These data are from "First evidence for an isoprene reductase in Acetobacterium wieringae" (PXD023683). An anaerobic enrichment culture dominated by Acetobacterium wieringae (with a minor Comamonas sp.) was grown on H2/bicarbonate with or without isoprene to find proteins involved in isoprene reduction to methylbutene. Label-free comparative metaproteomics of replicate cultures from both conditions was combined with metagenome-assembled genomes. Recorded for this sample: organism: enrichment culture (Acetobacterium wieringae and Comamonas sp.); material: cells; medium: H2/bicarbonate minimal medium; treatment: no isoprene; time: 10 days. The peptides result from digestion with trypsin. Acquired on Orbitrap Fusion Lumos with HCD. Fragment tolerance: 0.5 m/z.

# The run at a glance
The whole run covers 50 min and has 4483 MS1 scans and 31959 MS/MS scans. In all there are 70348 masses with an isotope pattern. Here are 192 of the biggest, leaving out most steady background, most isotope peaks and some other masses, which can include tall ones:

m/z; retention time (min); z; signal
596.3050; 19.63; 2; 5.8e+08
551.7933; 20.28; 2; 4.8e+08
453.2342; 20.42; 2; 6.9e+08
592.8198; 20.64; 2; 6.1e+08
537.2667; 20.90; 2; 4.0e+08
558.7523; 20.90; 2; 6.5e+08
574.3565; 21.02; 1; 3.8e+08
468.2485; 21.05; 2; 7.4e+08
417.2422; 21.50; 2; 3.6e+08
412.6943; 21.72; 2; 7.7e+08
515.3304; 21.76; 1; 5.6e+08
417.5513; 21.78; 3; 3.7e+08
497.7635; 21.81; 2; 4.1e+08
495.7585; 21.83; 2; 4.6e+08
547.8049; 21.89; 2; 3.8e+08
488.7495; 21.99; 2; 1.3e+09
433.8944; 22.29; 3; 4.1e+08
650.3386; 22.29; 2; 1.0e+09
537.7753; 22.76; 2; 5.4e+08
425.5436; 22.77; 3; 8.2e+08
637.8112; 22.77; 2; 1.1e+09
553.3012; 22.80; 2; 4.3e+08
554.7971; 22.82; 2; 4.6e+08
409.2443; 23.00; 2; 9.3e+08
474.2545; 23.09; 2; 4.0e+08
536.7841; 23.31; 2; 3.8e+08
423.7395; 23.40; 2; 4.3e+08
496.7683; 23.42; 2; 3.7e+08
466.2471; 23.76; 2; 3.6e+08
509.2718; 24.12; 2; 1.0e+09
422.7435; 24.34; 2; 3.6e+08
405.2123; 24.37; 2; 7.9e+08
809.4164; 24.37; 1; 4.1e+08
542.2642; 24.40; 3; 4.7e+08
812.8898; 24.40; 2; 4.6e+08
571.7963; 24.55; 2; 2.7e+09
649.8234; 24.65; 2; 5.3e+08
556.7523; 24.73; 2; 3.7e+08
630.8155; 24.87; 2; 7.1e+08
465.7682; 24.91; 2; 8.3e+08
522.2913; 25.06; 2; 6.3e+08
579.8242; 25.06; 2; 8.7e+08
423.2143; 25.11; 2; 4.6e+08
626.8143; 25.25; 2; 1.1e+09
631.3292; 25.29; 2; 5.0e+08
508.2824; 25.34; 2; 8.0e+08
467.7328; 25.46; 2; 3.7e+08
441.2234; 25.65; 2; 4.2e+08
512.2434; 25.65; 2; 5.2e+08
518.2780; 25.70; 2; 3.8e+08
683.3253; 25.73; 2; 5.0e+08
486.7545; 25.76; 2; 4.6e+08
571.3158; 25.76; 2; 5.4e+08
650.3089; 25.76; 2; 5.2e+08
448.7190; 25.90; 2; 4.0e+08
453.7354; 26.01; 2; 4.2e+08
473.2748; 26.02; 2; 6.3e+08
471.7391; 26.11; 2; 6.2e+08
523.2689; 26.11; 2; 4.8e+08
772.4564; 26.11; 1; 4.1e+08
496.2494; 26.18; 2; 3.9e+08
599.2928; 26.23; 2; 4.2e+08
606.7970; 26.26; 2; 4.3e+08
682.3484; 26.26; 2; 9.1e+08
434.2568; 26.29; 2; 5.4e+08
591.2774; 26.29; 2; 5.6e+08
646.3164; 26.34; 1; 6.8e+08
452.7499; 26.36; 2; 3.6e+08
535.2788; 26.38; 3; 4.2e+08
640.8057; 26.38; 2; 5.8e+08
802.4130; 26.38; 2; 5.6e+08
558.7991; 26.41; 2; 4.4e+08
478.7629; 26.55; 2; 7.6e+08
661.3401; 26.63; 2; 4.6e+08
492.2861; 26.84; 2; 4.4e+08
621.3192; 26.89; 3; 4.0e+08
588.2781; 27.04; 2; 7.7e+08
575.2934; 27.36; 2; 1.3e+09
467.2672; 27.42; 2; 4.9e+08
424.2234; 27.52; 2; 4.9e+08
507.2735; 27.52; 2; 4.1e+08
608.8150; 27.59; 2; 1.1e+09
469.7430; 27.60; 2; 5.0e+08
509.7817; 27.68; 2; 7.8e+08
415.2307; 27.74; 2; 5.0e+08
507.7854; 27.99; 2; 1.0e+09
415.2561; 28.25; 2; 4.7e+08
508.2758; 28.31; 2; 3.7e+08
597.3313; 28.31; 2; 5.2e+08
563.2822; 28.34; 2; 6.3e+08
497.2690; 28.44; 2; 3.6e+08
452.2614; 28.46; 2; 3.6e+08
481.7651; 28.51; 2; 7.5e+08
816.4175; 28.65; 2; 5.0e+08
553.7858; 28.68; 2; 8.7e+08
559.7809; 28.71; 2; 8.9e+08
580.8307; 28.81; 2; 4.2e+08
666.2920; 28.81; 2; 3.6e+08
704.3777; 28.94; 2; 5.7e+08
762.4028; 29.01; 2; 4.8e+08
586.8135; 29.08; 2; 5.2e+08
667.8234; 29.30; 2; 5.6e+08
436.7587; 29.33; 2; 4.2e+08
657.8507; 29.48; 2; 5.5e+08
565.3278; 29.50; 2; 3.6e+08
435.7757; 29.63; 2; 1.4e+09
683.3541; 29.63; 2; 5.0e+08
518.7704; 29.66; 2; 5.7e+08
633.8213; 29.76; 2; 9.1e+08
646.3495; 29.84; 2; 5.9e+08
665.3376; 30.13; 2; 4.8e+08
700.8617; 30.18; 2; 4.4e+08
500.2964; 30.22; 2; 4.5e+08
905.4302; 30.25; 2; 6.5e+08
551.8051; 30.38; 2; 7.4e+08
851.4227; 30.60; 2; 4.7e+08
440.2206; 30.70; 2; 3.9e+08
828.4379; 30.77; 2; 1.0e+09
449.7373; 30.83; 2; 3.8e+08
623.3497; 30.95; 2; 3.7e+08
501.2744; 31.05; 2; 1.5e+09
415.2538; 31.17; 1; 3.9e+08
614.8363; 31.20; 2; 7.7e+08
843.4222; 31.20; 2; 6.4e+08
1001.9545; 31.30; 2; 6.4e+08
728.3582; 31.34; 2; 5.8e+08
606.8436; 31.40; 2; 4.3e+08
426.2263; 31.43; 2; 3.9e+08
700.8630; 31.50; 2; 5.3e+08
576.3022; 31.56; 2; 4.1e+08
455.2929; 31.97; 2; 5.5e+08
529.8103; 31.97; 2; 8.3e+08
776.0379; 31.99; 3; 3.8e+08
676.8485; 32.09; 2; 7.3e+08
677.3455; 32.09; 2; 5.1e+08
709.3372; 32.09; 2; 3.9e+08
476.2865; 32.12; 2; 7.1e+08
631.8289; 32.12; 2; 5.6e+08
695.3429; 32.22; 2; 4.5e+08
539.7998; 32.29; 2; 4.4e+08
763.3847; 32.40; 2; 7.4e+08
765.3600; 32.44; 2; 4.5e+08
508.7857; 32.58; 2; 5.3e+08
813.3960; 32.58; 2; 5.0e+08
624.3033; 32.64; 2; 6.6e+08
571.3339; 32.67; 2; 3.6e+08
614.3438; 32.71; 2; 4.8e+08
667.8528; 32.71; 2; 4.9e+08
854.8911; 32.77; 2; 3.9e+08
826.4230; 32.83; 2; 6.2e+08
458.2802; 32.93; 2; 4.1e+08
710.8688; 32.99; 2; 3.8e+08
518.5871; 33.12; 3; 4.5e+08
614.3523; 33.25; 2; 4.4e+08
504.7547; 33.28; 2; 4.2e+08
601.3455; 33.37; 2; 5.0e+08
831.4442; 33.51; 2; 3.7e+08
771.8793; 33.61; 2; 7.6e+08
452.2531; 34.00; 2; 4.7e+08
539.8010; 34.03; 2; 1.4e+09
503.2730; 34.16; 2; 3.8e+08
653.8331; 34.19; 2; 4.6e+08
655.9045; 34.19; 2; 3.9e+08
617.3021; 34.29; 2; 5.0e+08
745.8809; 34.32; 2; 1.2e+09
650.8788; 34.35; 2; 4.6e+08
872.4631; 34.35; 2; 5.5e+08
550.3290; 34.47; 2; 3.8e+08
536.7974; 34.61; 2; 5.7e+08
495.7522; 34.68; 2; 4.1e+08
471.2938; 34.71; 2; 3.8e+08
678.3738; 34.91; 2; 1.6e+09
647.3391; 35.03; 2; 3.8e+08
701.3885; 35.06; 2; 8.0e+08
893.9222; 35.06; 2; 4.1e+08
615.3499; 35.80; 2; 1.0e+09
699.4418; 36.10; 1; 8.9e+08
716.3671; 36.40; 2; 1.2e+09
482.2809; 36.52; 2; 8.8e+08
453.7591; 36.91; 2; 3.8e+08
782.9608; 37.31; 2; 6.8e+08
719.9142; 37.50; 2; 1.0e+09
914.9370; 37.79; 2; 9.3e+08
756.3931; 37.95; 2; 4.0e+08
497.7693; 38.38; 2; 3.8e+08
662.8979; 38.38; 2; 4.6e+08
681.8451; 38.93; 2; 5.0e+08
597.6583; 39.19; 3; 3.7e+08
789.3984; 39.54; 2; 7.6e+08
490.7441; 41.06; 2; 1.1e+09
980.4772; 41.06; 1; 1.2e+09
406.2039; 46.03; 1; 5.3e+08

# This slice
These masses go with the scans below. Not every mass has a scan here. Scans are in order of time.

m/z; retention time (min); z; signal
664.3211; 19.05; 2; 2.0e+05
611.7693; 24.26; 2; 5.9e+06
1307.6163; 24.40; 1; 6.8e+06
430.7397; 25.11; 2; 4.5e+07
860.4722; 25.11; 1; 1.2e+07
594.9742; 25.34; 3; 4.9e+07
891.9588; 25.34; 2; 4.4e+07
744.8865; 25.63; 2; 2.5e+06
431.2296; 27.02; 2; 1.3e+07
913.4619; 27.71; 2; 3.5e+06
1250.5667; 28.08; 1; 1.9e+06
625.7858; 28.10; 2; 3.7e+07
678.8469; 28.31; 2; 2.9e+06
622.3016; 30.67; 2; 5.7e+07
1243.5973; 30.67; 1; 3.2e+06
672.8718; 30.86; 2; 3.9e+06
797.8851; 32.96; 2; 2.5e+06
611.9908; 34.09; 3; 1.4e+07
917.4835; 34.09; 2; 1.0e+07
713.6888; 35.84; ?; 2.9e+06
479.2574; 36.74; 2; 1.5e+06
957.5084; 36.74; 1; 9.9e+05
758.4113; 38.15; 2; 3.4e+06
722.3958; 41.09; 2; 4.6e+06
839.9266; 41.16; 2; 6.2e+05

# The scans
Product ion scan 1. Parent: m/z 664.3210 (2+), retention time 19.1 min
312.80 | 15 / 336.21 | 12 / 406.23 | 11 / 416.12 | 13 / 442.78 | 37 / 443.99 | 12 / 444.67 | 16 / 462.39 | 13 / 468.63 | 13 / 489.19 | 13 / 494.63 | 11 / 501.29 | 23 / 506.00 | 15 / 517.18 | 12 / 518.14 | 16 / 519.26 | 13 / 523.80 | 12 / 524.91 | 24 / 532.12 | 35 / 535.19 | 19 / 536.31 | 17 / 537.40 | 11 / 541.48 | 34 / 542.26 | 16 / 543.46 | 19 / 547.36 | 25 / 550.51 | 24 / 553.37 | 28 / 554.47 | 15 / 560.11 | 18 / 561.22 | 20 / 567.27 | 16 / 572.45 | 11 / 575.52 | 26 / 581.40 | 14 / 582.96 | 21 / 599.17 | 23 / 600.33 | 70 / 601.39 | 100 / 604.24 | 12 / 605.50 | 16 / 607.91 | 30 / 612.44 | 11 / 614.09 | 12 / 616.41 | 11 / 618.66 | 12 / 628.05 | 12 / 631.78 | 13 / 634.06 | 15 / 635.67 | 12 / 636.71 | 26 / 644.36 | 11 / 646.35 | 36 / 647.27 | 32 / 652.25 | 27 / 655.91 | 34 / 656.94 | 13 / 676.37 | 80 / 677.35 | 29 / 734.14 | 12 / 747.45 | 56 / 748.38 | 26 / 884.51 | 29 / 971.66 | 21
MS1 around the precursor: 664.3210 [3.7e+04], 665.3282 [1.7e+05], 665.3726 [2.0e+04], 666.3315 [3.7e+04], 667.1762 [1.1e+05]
Peptide matches:
  IDQSHAGSSAQAR - firm
Annotation:
y9(2+): 442.78
y5: 532.12
y11(2+): 550.51
a5: 553.37
b5: 581.40
b6: 652.25
y7: 676.37
y7 iso1: 677.35
y8: 747.45
y8 iso1: 748.38
y9: 884.51
y10: 971.66

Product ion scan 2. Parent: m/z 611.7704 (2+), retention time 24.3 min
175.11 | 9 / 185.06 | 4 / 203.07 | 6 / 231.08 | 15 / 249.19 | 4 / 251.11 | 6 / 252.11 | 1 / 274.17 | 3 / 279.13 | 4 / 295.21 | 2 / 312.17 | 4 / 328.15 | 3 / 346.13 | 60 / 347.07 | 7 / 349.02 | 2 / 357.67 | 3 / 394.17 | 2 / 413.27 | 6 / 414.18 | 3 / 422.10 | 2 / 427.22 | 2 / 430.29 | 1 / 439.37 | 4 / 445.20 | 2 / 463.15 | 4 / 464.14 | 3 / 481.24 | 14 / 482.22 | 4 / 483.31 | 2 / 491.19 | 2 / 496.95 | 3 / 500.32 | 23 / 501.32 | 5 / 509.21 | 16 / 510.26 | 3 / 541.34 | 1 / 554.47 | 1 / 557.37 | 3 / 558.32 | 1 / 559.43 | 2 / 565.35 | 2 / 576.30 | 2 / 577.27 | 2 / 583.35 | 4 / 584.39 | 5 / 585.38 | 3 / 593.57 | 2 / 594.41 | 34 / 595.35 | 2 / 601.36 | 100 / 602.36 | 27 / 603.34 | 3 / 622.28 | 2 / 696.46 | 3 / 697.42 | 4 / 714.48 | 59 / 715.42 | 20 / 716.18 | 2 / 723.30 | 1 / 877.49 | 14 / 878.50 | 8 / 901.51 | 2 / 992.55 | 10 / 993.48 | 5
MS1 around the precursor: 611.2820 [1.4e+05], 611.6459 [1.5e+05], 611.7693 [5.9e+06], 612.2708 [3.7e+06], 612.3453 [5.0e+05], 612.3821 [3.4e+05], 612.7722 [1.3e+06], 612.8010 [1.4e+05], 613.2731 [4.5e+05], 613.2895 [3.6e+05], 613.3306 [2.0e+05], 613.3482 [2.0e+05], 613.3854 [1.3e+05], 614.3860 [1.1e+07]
Peptide matches:
  DDDYITSTHR - firm
Annotation:
y1: 175.11
a2: 203.07
b2: 231.08
y2: 312.17
b3-H2O: 328.15
b3: 346.13
y3: 413.27
y7(2+): 439.37
a4: 481.24
b4-H2O: 491.19
y8(2+): 496.95
y4: 500.32
y4 iso1: 501.32
b4: 509.21
b4 iso1: 510.26
y5-H2O: 583.35
y5-NH3: 584.39
y5: 601.36
y5 iso1: 602.36
b5: 622.28
y6-H2O: 696.46
y6-NH3: 697.42
y6: 714.48
y6 iso1: 715.42
b6: 723.30
y7: 877.49
y7 iso1: 878.50
y8: 992.55
y8 iso1: 993.48

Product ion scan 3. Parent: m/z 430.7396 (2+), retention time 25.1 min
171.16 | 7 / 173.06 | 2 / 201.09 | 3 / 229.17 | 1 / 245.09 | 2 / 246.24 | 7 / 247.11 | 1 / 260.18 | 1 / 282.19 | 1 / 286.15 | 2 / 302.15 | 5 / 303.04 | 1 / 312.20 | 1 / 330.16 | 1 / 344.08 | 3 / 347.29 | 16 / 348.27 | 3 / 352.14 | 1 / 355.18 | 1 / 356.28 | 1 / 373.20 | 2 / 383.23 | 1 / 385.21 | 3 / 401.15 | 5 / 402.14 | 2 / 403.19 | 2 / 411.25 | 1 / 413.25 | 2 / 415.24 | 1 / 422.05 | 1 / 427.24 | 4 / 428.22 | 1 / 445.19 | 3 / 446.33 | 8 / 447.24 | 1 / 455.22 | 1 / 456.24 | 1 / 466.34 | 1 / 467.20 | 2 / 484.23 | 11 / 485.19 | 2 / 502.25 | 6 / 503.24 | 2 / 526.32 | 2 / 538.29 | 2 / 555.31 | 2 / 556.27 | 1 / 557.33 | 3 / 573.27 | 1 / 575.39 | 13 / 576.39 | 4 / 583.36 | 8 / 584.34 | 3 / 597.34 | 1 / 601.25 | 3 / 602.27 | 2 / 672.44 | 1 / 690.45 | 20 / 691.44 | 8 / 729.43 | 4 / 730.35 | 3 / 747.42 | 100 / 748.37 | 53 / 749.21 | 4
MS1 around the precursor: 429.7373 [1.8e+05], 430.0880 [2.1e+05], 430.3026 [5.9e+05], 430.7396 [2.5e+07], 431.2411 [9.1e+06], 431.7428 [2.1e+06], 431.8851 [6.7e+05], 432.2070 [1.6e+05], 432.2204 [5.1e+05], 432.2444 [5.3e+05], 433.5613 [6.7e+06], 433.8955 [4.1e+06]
Peptide matches:
  IGDEVTVK - firm
Annotation:
b2: 171.16
y2: 246.24
y3: 347.29
y4: 446.33
y4 iso1: 447.24
y5-H2O: 557.33
y5: 575.39
y5 iso1: 576.39
y6: 690.45
y6 iso1: 691.44
y7-H2O: 729.43
y7: 747.42
y7 iso1: 748.37

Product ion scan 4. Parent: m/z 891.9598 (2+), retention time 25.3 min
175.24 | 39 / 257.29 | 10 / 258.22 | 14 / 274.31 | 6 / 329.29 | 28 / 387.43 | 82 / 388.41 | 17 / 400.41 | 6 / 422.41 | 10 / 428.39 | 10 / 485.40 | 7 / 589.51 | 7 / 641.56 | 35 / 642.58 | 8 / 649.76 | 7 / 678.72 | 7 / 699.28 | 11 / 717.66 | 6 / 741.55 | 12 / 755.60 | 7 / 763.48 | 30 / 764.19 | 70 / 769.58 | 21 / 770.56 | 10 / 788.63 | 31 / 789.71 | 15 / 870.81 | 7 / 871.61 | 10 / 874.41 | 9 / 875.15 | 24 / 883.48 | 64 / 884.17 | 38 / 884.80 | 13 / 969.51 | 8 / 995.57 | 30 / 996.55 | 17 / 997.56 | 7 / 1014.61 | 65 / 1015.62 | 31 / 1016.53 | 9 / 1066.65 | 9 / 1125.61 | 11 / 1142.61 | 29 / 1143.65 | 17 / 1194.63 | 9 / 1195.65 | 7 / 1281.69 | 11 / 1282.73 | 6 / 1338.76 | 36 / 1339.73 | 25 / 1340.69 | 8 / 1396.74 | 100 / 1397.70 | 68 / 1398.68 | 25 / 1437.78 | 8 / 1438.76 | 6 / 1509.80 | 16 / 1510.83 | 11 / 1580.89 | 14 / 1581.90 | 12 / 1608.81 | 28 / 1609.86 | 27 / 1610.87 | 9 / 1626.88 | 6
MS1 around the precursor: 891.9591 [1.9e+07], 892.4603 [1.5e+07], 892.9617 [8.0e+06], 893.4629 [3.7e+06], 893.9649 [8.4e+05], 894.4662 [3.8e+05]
Peptide matches:
  GAEAVGRQPEAQSDIVR - firm
Annotation:
y1: 175.24
y2-NH3: 257.29
b3: 258.22
y2: 274.31
b4: 329.29
y3: 387.43
y3 iso1: 388.41
a5: 400.41
b5: 428.39
y5: 589.51
b7 or b13(2+): 641.56
y12(2+): 678.72
y6: 717.66
a8: 741.55
b15(2+): 755.60
y14(2+): 763.48
b8: 769.58
y7: 788.63
y7 iso1: 789.71
b10: 995.57
b10 iso1: 996.55
y9: 1014.61
y9 iso1: 1015.62
b11: 1066.65
y10-NH3: 1125.61
y10: 1142.61
y10 iso1: 1143.65
b12: 1194.63
b12 iso1: 1195.65
b13: 1281.69
b13 iso1: 1282.73
y12-NH3: 1338.76
y12-NH3 iso1: 1339.73
b14: 1396.74
b14 iso1: 1397.70
y13-NH3: 1437.78
y13-NH3 iso1: 1438.76
b15: 1509.80
b15 iso1: 1510.83
a16: 1580.89
b16: 1608.81
b16 iso1: 1609.86

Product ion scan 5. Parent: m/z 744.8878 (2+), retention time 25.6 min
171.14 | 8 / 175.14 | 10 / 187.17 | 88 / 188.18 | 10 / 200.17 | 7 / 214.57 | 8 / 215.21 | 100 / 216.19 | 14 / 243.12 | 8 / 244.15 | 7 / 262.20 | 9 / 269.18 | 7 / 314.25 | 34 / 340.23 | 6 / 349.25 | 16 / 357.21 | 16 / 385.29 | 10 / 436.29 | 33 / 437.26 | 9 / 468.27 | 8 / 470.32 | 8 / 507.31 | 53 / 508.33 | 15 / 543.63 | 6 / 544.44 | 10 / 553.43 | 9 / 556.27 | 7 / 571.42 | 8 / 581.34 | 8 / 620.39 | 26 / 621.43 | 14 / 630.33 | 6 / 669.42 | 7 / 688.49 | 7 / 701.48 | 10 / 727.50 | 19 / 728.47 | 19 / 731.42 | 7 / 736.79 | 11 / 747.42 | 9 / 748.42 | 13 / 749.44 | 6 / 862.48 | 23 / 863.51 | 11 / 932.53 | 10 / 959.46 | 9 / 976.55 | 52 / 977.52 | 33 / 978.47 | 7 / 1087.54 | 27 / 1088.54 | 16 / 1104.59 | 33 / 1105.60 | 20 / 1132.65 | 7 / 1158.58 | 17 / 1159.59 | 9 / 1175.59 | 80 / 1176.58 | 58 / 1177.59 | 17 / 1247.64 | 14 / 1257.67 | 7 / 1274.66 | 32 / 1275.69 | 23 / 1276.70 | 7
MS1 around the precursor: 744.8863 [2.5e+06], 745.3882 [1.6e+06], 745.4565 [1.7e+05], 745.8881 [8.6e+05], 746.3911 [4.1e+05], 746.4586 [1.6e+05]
Peptide matches:
  TLVAQNNQIASSDK - firm
Annotation:
a2: 187.17
b2: 215.21
y2: 262.20
b3: 314.25
y3: 349.25
b4: 385.29
y4: 436.29
y4 iso1: 437.26
y5: 507.31
y5 iso1: 508.33
y6: 620.39
y6 iso1: 621.43
y7-NH3: 731.42
y7: 748.42
y7 iso1: 749.44
y8: 862.48
y8 iso1: 863.51
y9-NH3: 959.46
y9: 976.55
y9 iso1: 977.52
y10-NH3: 1087.54
y10-NH3 iso1: 1088.54
y10: 1104.59
y10 iso1: 1105.60
y11-NH3: 1158.58
y11-NH3 iso1: 1159.59
y11: 1175.59
y11 iso1: 1176.58
y12-NH3: 1257.67
y12: 1274.66
y12 iso1: 1275.69

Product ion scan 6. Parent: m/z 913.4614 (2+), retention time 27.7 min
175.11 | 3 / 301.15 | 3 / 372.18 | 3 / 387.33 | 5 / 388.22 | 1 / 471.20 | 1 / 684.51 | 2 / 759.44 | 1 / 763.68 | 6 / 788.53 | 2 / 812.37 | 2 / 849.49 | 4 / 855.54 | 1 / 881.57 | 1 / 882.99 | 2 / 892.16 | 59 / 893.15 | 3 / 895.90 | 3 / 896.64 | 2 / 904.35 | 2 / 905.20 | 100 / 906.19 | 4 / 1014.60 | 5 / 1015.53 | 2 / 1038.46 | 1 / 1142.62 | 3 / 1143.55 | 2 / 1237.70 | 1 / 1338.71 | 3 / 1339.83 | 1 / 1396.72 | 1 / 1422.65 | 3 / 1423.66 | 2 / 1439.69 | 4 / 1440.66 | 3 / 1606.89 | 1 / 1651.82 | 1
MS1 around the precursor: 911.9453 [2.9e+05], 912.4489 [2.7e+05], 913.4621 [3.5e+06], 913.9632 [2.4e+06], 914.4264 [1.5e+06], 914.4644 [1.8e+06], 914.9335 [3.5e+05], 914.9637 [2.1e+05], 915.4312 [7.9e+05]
Against scan 4, this peptide measures about 43.00 Da heavier. Recurring here: scan 4's y1, y3, y7, y9, y10 and y14(2+). Shifted by that mass: scan 4's b3 to 301.15, b4 to 372.18, b8 to 812.37, b10 to 1038.46, b12 to 1237.70.
Peptide matches:
  [Carbamyl]-GAEAVGRQPEAQSDIVR - fair
Annotation:
y1: 175.11
b3: 301.15
b4: 372.18
y3: 387.33
y3 iso1: 388.22
b7: 684.51
y14(2+): 763.68
y7: 788.53
b8: 812.37
parent-H2O(2+): 904.35
y9: 1014.60
y9 iso1: 1015.53
b10: 1038.46
y10: 1142.62
y10 iso1: 1143.55
b12: 1237.70
y12-NH3: 1338.71
y12-NH3 iso1: 1339.83
b14-NH3: 1422.65
b14-NH3 iso1: 1423.66
b14: 1439.69
b14 iso1: 1440.66
b16: 1651.82

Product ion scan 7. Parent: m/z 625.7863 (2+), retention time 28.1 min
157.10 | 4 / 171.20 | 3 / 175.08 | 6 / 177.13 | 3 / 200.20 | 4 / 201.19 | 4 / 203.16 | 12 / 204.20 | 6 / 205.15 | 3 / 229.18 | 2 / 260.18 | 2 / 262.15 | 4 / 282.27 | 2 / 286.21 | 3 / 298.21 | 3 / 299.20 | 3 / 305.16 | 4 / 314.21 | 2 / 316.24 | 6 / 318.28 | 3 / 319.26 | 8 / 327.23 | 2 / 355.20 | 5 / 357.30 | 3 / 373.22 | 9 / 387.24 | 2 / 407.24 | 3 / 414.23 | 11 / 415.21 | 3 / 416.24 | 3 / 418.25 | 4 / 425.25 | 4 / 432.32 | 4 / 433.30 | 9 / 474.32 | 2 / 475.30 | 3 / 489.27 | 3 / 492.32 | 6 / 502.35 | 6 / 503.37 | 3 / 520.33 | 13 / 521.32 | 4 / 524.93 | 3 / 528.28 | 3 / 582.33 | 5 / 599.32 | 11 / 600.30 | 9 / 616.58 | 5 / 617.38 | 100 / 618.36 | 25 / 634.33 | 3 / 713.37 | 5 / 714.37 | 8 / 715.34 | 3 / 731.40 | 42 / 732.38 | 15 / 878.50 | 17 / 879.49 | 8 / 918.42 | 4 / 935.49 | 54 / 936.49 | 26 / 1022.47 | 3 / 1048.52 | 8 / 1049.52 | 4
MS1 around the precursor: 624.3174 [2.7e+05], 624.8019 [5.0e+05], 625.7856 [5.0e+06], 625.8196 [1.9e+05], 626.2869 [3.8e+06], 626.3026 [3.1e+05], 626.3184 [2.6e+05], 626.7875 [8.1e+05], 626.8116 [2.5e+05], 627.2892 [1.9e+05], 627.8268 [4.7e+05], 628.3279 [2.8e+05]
Peptide matches:
  SDLGFNPSNDGK - firm
Annotation:
a2: 175.08
b2: 203.16
y2: 204.20
b3-H2O: 298.21
b3: 316.24
y3: 319.26
b4-H2O: 355.20
b4: 373.22
y4-NH3: 416.24
y4: 433.30
a5: 492.32
y5 or b5: 520.33
y11(2+): 582.33
y6-H2O: 599.32
y6: 617.38
y6 iso1: 618.36
b6: 634.33
y7: 731.40
y7 iso1: 732.38
y8: 878.50
y8 iso1: 879.49
y9: 935.49
y9 iso1: 936.49
y10: 1048.52
y10 iso1: 1049.52

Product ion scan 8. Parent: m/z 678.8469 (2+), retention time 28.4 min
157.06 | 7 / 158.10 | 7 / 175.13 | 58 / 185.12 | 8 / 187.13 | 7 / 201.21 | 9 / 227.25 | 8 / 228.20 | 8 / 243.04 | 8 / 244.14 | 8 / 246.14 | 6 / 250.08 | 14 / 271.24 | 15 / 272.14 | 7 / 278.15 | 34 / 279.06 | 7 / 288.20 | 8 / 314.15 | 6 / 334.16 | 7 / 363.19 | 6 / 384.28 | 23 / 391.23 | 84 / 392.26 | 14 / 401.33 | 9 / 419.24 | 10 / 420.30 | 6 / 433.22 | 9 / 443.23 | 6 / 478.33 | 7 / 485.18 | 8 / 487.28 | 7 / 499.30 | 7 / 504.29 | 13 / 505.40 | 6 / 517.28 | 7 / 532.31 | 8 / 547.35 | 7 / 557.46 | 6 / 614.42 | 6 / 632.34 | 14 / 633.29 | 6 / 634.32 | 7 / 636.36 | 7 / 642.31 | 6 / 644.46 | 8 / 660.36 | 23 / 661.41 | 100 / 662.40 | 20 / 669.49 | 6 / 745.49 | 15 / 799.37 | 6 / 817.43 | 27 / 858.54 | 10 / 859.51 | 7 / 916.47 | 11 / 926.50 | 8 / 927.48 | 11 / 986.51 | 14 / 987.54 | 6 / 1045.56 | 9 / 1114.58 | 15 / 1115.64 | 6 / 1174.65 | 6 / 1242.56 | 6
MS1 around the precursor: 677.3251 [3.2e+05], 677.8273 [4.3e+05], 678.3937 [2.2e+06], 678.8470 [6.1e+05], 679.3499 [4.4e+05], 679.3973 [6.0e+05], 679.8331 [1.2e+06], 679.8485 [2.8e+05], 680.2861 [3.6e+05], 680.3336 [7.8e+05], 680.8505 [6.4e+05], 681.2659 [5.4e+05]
Peptide matches:
  NQQQIIDEVNR - firm
Annotation:
y1-H2O: 157.06
y1: 175.13
b2: 243.04
y2-H2O: 271.24
y4: 517.28
y5-H2O: 614.42
y5: 632.34
y5 iso1: 633.29
y6: 745.49
y7: 858.54
y7 iso1: 859.51
y8: 986.51
y8 iso1: 987.54
y9: 1114.58
y9 iso1: 1115.64
y10: 1242.56

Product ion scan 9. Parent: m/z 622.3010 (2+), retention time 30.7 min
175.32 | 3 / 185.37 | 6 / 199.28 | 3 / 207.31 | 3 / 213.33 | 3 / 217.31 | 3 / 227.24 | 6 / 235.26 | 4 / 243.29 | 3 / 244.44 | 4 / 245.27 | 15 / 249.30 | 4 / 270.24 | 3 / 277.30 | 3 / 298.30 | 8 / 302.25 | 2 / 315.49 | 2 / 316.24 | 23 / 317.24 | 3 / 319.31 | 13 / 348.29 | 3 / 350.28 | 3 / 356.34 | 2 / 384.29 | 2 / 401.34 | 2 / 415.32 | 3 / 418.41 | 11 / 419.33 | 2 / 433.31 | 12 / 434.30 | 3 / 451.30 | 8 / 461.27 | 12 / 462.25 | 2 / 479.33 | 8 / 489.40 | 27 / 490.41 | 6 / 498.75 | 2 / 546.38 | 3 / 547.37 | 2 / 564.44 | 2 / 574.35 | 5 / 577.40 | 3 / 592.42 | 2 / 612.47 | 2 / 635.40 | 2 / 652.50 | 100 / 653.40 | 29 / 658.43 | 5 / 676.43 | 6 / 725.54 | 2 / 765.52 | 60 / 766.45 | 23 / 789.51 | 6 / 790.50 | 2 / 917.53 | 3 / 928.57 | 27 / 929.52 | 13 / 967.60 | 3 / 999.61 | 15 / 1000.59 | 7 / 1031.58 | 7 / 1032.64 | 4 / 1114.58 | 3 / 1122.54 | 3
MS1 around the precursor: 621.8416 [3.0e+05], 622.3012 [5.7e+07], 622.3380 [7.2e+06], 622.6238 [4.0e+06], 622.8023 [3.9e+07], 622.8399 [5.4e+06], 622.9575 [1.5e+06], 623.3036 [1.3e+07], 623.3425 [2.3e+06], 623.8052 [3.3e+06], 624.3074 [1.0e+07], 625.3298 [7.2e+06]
Peptide matches:
  EDAYIYAVGSR - firm
Annotation:
y1: 175.32
a2: 217.31
b2-H2O: 227.24
b3-H2O: 298.30
y3-NH3: 302.25
b3: 316.24
y3: 319.31
y4-NH3: 401.34
y4: 418.41
y4 iso1: 419.33
a4: 451.30
b4-H2O: 461.27
b4: 479.33
y5: 489.40
y5 iso1: 490.41
b5-H2O: 574.35
b5: 592.42
y6-NH3: 635.40
y6: 652.50
y6 iso1: 653.40
y7: 765.52
y7 iso1: 766.45
y8: 928.57
y8 iso1: 929.52
y9: 999.61
y9 iso1: 1000.59
y10: 1114.58

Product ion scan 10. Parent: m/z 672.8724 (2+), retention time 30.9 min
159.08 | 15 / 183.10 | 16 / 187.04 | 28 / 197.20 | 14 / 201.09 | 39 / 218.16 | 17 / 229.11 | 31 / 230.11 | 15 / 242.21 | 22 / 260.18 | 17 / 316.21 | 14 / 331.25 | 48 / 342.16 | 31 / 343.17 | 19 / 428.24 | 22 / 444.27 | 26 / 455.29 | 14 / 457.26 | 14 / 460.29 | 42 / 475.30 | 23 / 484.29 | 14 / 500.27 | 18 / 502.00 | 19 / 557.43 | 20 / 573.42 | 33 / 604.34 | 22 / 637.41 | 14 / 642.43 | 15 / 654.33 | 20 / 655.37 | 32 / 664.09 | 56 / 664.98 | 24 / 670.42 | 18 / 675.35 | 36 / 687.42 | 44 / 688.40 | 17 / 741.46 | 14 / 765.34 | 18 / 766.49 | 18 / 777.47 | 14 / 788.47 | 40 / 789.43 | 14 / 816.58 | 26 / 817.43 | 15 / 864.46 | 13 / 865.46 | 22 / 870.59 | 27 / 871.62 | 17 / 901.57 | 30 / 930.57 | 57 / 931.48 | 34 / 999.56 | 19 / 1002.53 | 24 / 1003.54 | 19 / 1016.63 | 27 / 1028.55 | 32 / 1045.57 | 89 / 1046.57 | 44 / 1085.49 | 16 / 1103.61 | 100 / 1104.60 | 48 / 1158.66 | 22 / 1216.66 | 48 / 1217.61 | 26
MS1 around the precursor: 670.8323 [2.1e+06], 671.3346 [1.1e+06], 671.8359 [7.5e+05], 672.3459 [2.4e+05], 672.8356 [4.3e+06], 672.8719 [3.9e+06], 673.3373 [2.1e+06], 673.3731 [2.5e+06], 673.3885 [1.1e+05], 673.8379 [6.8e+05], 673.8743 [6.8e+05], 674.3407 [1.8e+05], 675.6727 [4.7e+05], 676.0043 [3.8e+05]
Peptide matches:
  KLSDLLAEEQAK - firm
Annotation:
y2: 218.16
b2: 242.21
b4: 444.27
y4-H2O: 457.26
y4: 475.30
b5: 557.43
y5: 604.34
a6: 642.43
parent-H2O(2+): 664.09
b6: 670.42
y6: 675.35
b7: 741.46
y7: 788.47
y7 iso1: 789.43
b8: 870.59
b8 iso1: 871.62
y8: 901.57
b9: 999.56
y9: 1016.63
y10: 1103.61
y10 iso1: 1104.60
y11: 1216.66
y11 iso1: 1217.61

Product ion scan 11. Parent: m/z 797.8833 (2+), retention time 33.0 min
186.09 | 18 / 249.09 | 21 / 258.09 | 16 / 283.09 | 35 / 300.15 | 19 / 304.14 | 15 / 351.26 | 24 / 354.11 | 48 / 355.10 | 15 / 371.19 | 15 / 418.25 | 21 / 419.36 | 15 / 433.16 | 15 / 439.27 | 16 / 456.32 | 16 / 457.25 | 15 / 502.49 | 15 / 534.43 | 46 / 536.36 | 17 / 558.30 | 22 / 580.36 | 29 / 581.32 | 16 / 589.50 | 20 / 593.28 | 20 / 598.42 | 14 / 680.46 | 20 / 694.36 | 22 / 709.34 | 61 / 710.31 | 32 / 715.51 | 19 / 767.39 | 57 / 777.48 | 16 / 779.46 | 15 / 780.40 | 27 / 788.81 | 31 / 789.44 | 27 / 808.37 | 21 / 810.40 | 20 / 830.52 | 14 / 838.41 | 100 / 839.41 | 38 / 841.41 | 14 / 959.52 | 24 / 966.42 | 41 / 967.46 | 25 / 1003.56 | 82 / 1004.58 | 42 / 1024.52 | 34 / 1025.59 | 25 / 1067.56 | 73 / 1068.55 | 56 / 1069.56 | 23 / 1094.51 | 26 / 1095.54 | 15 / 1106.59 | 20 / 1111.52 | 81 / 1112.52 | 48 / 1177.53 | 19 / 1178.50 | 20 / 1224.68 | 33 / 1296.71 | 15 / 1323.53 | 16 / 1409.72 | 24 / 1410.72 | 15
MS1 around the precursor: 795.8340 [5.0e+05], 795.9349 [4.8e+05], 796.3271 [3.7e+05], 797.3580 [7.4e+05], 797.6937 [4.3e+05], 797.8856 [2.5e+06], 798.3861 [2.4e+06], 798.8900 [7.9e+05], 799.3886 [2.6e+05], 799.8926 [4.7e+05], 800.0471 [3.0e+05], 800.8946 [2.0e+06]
Peptide matches:
  QGNALSWASSGGQGFK - firm
Annotation:
b2: 186.09
b3-NH3: 283.09
b3: 300.15
y3: 351.26
b4-NH3: 354.11
b4-NH3 iso1: 355.10
b4: 371.19
a5: 456.32
y5: 536.36
y6: 593.28
y7: 680.46
y8: 767.39
parent-H2O(2+): 788.81
b8-H2O: 810.40
y9: 838.41
y9 iso1: 839.41
y10: 1024.52
y10 iso1: 1025.59
y11-NH3: 1094.51
y11-NH3 iso1: 1095.54
y11: 1111.52
y11 iso1: 1112.52
y12: 1224.68
y14: 1409.72
y14 iso1: 1410.72

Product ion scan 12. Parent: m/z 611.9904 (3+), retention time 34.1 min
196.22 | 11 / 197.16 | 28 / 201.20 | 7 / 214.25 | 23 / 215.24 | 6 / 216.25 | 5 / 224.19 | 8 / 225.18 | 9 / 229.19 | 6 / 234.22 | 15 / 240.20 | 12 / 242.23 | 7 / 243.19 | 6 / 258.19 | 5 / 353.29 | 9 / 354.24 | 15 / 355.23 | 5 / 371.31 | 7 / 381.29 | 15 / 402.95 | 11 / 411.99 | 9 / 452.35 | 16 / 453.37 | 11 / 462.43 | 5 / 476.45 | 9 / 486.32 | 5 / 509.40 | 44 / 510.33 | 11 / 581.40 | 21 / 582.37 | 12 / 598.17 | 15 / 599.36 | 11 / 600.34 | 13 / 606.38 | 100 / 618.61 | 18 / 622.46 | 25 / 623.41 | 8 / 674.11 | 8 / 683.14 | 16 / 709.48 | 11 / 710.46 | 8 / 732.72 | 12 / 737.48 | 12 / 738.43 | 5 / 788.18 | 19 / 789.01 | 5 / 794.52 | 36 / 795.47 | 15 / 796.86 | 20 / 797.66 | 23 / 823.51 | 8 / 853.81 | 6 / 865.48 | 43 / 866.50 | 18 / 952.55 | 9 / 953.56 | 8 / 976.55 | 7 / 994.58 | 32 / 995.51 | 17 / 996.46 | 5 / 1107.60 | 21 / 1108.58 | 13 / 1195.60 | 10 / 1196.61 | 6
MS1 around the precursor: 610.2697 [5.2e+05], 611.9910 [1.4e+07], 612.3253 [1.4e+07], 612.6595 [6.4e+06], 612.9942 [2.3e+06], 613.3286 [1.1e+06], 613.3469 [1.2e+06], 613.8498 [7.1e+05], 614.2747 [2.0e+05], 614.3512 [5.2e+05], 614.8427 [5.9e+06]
Peptide matches:
  QIEVEKLEAGDIGAFSK - firm
Annotation:
a2: 214.25
b2-H2O: 224.19
b2-NH3: 225.18
y2: 234.22
b2: 242.23
b3-H2O: 353.29
b3-NH3: 354.24
b3-NH3 iso1: 355.23
b3: 371.31
y3: 381.29
y4: 452.35
b8-H2O(2+): 476.45
y5: 509.40
y5 iso1: 510.33
b5-H2O: 581.40
parent-H2O(3+): 606.38
y12(2+): 618.61
y6: 622.46
y6 iso1: 623.41
y13-H2O(2+): 674.11
y13(2+) or b13-H2O(2+): 683.14
b6-H2O: 709.48
y14(2+): 732.72
y7: 737.48
y7 iso1: 738.43
y15-H2O(2+): 788.18
y8: 794.52
y8 iso1: 795.47
y15(2+): 796.86
b7-NH3: 823.51
y16(2+): 853.81
y9: 865.48
y9 iso1: 866.50
b8-NH3: 952.55
y10-H2O: 976.55
y10: 994.58
y10 iso1: 995.51
y11: 1107.60
y11 iso1: 1108.58

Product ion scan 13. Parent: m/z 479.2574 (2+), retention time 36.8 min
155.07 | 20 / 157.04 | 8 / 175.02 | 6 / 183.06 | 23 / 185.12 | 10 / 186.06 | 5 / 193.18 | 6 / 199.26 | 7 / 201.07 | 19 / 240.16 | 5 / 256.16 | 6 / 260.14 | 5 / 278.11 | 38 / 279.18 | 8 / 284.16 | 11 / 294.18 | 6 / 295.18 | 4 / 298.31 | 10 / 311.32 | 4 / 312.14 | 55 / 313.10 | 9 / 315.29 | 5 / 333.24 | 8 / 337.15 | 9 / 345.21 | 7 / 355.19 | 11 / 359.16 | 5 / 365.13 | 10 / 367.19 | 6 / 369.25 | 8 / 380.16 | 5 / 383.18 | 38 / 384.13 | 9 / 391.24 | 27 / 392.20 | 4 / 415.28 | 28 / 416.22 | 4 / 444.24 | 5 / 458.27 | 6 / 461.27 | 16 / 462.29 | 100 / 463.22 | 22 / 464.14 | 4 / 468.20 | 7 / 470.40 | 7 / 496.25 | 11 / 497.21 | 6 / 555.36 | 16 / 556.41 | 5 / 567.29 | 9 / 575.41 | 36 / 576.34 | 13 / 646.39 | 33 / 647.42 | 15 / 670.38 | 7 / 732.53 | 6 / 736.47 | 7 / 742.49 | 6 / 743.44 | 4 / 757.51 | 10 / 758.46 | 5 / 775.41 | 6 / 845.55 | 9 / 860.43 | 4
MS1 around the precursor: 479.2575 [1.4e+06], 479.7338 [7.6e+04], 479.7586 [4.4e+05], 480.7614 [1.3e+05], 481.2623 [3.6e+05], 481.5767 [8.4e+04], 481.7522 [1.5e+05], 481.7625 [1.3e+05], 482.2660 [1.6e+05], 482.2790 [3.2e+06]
Peptide matches:
  [Gln->pyro-Glu]-QAEAIALMK - firm
Annotation:
a2: 155.07
b2: 183.06
y2-H2O: 260.14
y2: 278.11
a3: 284.16
b3-H2O: 294.18
b3: 312.14
a4: 355.19
b4-H2O: 365.13
b4: 383.18
b4 iso1: 384.13
y3: 391.24
y3 iso1: 392.20
y4-H2O: 444.24
y4: 462.29
y4 iso1: 463.22
parent-H2O(2+): 470.40
b5: 496.25
b6: 567.29
y5: 575.41
y5 iso1: 576.34
y6: 646.39
y6 iso1: 647.42
y7: 775.41

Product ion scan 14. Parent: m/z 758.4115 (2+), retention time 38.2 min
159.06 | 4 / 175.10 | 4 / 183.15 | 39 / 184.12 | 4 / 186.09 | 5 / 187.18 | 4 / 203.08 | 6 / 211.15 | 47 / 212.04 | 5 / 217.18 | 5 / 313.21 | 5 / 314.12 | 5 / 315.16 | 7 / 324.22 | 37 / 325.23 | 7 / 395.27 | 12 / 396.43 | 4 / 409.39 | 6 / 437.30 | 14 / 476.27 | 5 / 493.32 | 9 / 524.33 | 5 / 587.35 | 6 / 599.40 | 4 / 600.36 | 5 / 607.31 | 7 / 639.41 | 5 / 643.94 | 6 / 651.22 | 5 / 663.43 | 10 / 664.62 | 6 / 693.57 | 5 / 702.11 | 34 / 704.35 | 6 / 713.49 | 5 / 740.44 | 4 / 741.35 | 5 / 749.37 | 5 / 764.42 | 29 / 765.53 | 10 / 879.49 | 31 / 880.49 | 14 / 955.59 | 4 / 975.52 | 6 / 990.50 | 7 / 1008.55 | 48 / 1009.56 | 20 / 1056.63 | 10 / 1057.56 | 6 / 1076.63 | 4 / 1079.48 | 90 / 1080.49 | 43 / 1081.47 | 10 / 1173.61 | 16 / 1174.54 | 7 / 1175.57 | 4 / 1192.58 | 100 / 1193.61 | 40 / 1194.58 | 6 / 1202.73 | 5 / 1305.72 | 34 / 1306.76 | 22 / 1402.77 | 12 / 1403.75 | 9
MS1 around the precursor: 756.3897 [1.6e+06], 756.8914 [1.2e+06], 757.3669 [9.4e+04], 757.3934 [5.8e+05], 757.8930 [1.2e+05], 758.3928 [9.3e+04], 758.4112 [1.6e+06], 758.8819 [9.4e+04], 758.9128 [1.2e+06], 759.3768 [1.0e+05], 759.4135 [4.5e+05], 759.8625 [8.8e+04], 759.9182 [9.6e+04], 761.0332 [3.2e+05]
Peptide matches:
  IPILAEDTGLNFGR - firm
Annotation:
y1: 175.10
a2: 183.15
b2: 211.15
b3: 324.22
a4: 409.39
b4: 437.30
y4-NH3: 476.27
y4: 493.32
y6: 663.43
y13(2+): 702.11
y7: 764.42
y7 iso1: 765.53
y8: 879.49
y8 iso1: 880.49
y9-H2O: 990.50
y9: 1008.55
y9 iso1: 1009.56
y10: 1079.48
y10 iso1: 1080.49
y11: 1192.58
y11 iso1: 1193.61
y12: 1305.72
y12 iso1: 1306.76
y13: 1402.77
y13 iso1: 1403.75

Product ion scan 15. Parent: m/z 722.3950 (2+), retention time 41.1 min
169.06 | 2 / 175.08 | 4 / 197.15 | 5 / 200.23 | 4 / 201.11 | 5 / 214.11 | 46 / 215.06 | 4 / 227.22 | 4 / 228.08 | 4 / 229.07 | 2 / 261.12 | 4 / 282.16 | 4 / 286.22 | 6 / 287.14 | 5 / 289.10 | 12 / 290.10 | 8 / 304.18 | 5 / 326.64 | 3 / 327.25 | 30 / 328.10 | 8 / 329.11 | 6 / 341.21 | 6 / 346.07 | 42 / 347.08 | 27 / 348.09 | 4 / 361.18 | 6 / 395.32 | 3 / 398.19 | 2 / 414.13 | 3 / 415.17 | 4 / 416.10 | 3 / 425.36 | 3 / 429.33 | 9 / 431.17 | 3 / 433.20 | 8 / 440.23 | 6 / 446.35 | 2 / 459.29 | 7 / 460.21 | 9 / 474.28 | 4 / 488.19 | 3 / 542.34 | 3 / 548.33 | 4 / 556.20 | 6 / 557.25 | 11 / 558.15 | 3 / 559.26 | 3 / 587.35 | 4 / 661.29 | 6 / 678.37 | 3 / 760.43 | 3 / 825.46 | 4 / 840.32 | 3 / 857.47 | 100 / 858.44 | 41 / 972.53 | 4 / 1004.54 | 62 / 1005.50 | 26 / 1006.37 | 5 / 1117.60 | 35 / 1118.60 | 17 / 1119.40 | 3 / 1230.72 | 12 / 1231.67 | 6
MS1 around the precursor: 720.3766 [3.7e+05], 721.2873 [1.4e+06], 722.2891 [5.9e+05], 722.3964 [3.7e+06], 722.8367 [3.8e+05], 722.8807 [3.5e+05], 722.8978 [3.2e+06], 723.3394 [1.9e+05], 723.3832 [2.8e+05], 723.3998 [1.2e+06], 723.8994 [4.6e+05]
Peptide matches:
  VNILFPVLDEER - firm
Annotation:
y1: 175.08
b2-NH3: 197.15
b2: 214.11
y2-H2O: 286.22
y2: 304.18
b3: 327.25
y3-H2O: 415.17
y7(2+): 429.33
y3: 433.20
b4: 440.23
y4: 548.33
b5: 587.35
y5: 661.29
y6: 760.43
y7-NH3: 840.32
y7: 857.47
y7 iso1: 858.44
y8: 1004.54
y8 iso1: 1005.50
y9: 1117.60
y9 iso1: 1118.60
y10: 1230.72
y10 iso1: 1231.67

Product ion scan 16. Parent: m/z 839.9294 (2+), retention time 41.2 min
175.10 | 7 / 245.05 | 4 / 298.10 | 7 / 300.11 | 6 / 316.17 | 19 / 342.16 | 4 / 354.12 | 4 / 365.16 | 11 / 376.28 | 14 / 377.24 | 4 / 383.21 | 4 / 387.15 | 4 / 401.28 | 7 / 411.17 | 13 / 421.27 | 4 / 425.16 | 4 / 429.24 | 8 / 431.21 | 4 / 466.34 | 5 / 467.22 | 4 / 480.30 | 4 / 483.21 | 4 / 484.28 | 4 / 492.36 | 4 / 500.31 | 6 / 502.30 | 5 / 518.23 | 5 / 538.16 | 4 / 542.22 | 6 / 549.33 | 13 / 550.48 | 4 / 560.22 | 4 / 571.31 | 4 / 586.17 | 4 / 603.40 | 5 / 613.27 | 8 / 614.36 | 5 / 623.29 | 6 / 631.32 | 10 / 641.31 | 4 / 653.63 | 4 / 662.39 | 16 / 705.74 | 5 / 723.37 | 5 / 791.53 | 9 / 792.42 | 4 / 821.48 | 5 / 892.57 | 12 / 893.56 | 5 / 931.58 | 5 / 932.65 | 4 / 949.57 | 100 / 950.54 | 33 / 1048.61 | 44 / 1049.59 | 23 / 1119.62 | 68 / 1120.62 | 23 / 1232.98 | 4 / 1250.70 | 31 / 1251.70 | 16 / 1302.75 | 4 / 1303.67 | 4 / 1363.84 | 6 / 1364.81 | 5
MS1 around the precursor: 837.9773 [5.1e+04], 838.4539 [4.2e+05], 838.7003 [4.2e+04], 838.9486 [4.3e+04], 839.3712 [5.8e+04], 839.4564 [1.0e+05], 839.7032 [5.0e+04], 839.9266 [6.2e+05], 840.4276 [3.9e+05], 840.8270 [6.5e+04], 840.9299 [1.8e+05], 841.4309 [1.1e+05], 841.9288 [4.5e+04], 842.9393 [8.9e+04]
Peptide matches:
  EGELMAVGTEIGAFVR - firm
Annotation:
y1: 175.10
b3-H2O: 298.10
b3: 316.17
a4: 401.28
b4-H2O: 411.17
y3: 421.27
b4: 429.24
y4: 492.36
b5-H2O: 542.22
y5: 549.33
y5 iso1: 550.48
b5: 560.22
a6: 603.40
b6-H2O: 613.27
b6: 631.32
y6: 662.39
y7: 791.53
y7 iso1: 792.42
y8: 892.57
y8 iso1: 893.56
y9-H2O: 931.58
y9: 949.57
y9 iso1: 950.54
y10: 1048.61
y10 iso1: 1049.59
y11: 1119.62
y11 iso1: 1120.62
y12: 1250.70
y12 iso1: 1251.70
y13: 1363.84
y13 iso1: 1364.81

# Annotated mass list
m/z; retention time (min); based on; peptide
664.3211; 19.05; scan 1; IDQSHAGSSAQAR
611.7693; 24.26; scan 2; DDDYITSTHR
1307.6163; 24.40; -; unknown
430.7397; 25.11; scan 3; IGDEVTVK
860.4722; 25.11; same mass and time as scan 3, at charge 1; IGDEVTVK
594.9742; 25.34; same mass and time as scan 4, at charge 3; GAEAVGRQPEAQSDIVR
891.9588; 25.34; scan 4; GAEAVGRQPEAQSDIVR
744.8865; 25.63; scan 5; TLVAQNNQIASSDK
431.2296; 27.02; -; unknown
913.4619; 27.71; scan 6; [Carbamyl]-GAEAVGRQPEAQSDIVR (uncertain)
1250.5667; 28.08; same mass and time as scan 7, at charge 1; SDLGFNPSNDGK
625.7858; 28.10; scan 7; SDLGFNPSNDGK
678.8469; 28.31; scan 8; NQQQIIDEVNR
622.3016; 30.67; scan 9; EDAYIYAVGSR
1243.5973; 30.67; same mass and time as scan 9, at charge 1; EDAYIYAVGSR
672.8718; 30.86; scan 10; KLSDLLAEEQAK
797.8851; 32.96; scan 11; QGNALSWASSGGQGFK
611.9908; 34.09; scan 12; QIEVEKLEAGDIGAFSK
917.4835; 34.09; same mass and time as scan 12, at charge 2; QIEVEKLEAGDIGAFSK
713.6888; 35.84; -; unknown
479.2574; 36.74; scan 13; [Gln->pyro-Glu]-QAEAIALMK
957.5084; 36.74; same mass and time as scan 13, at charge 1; [Gln->pyro-Glu]-QAEAIALMK
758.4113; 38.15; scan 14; IPILAEDTGLNFGR
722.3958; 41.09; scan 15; VNILFPVLDEER
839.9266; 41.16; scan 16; EGELMAVGTEIGAFVR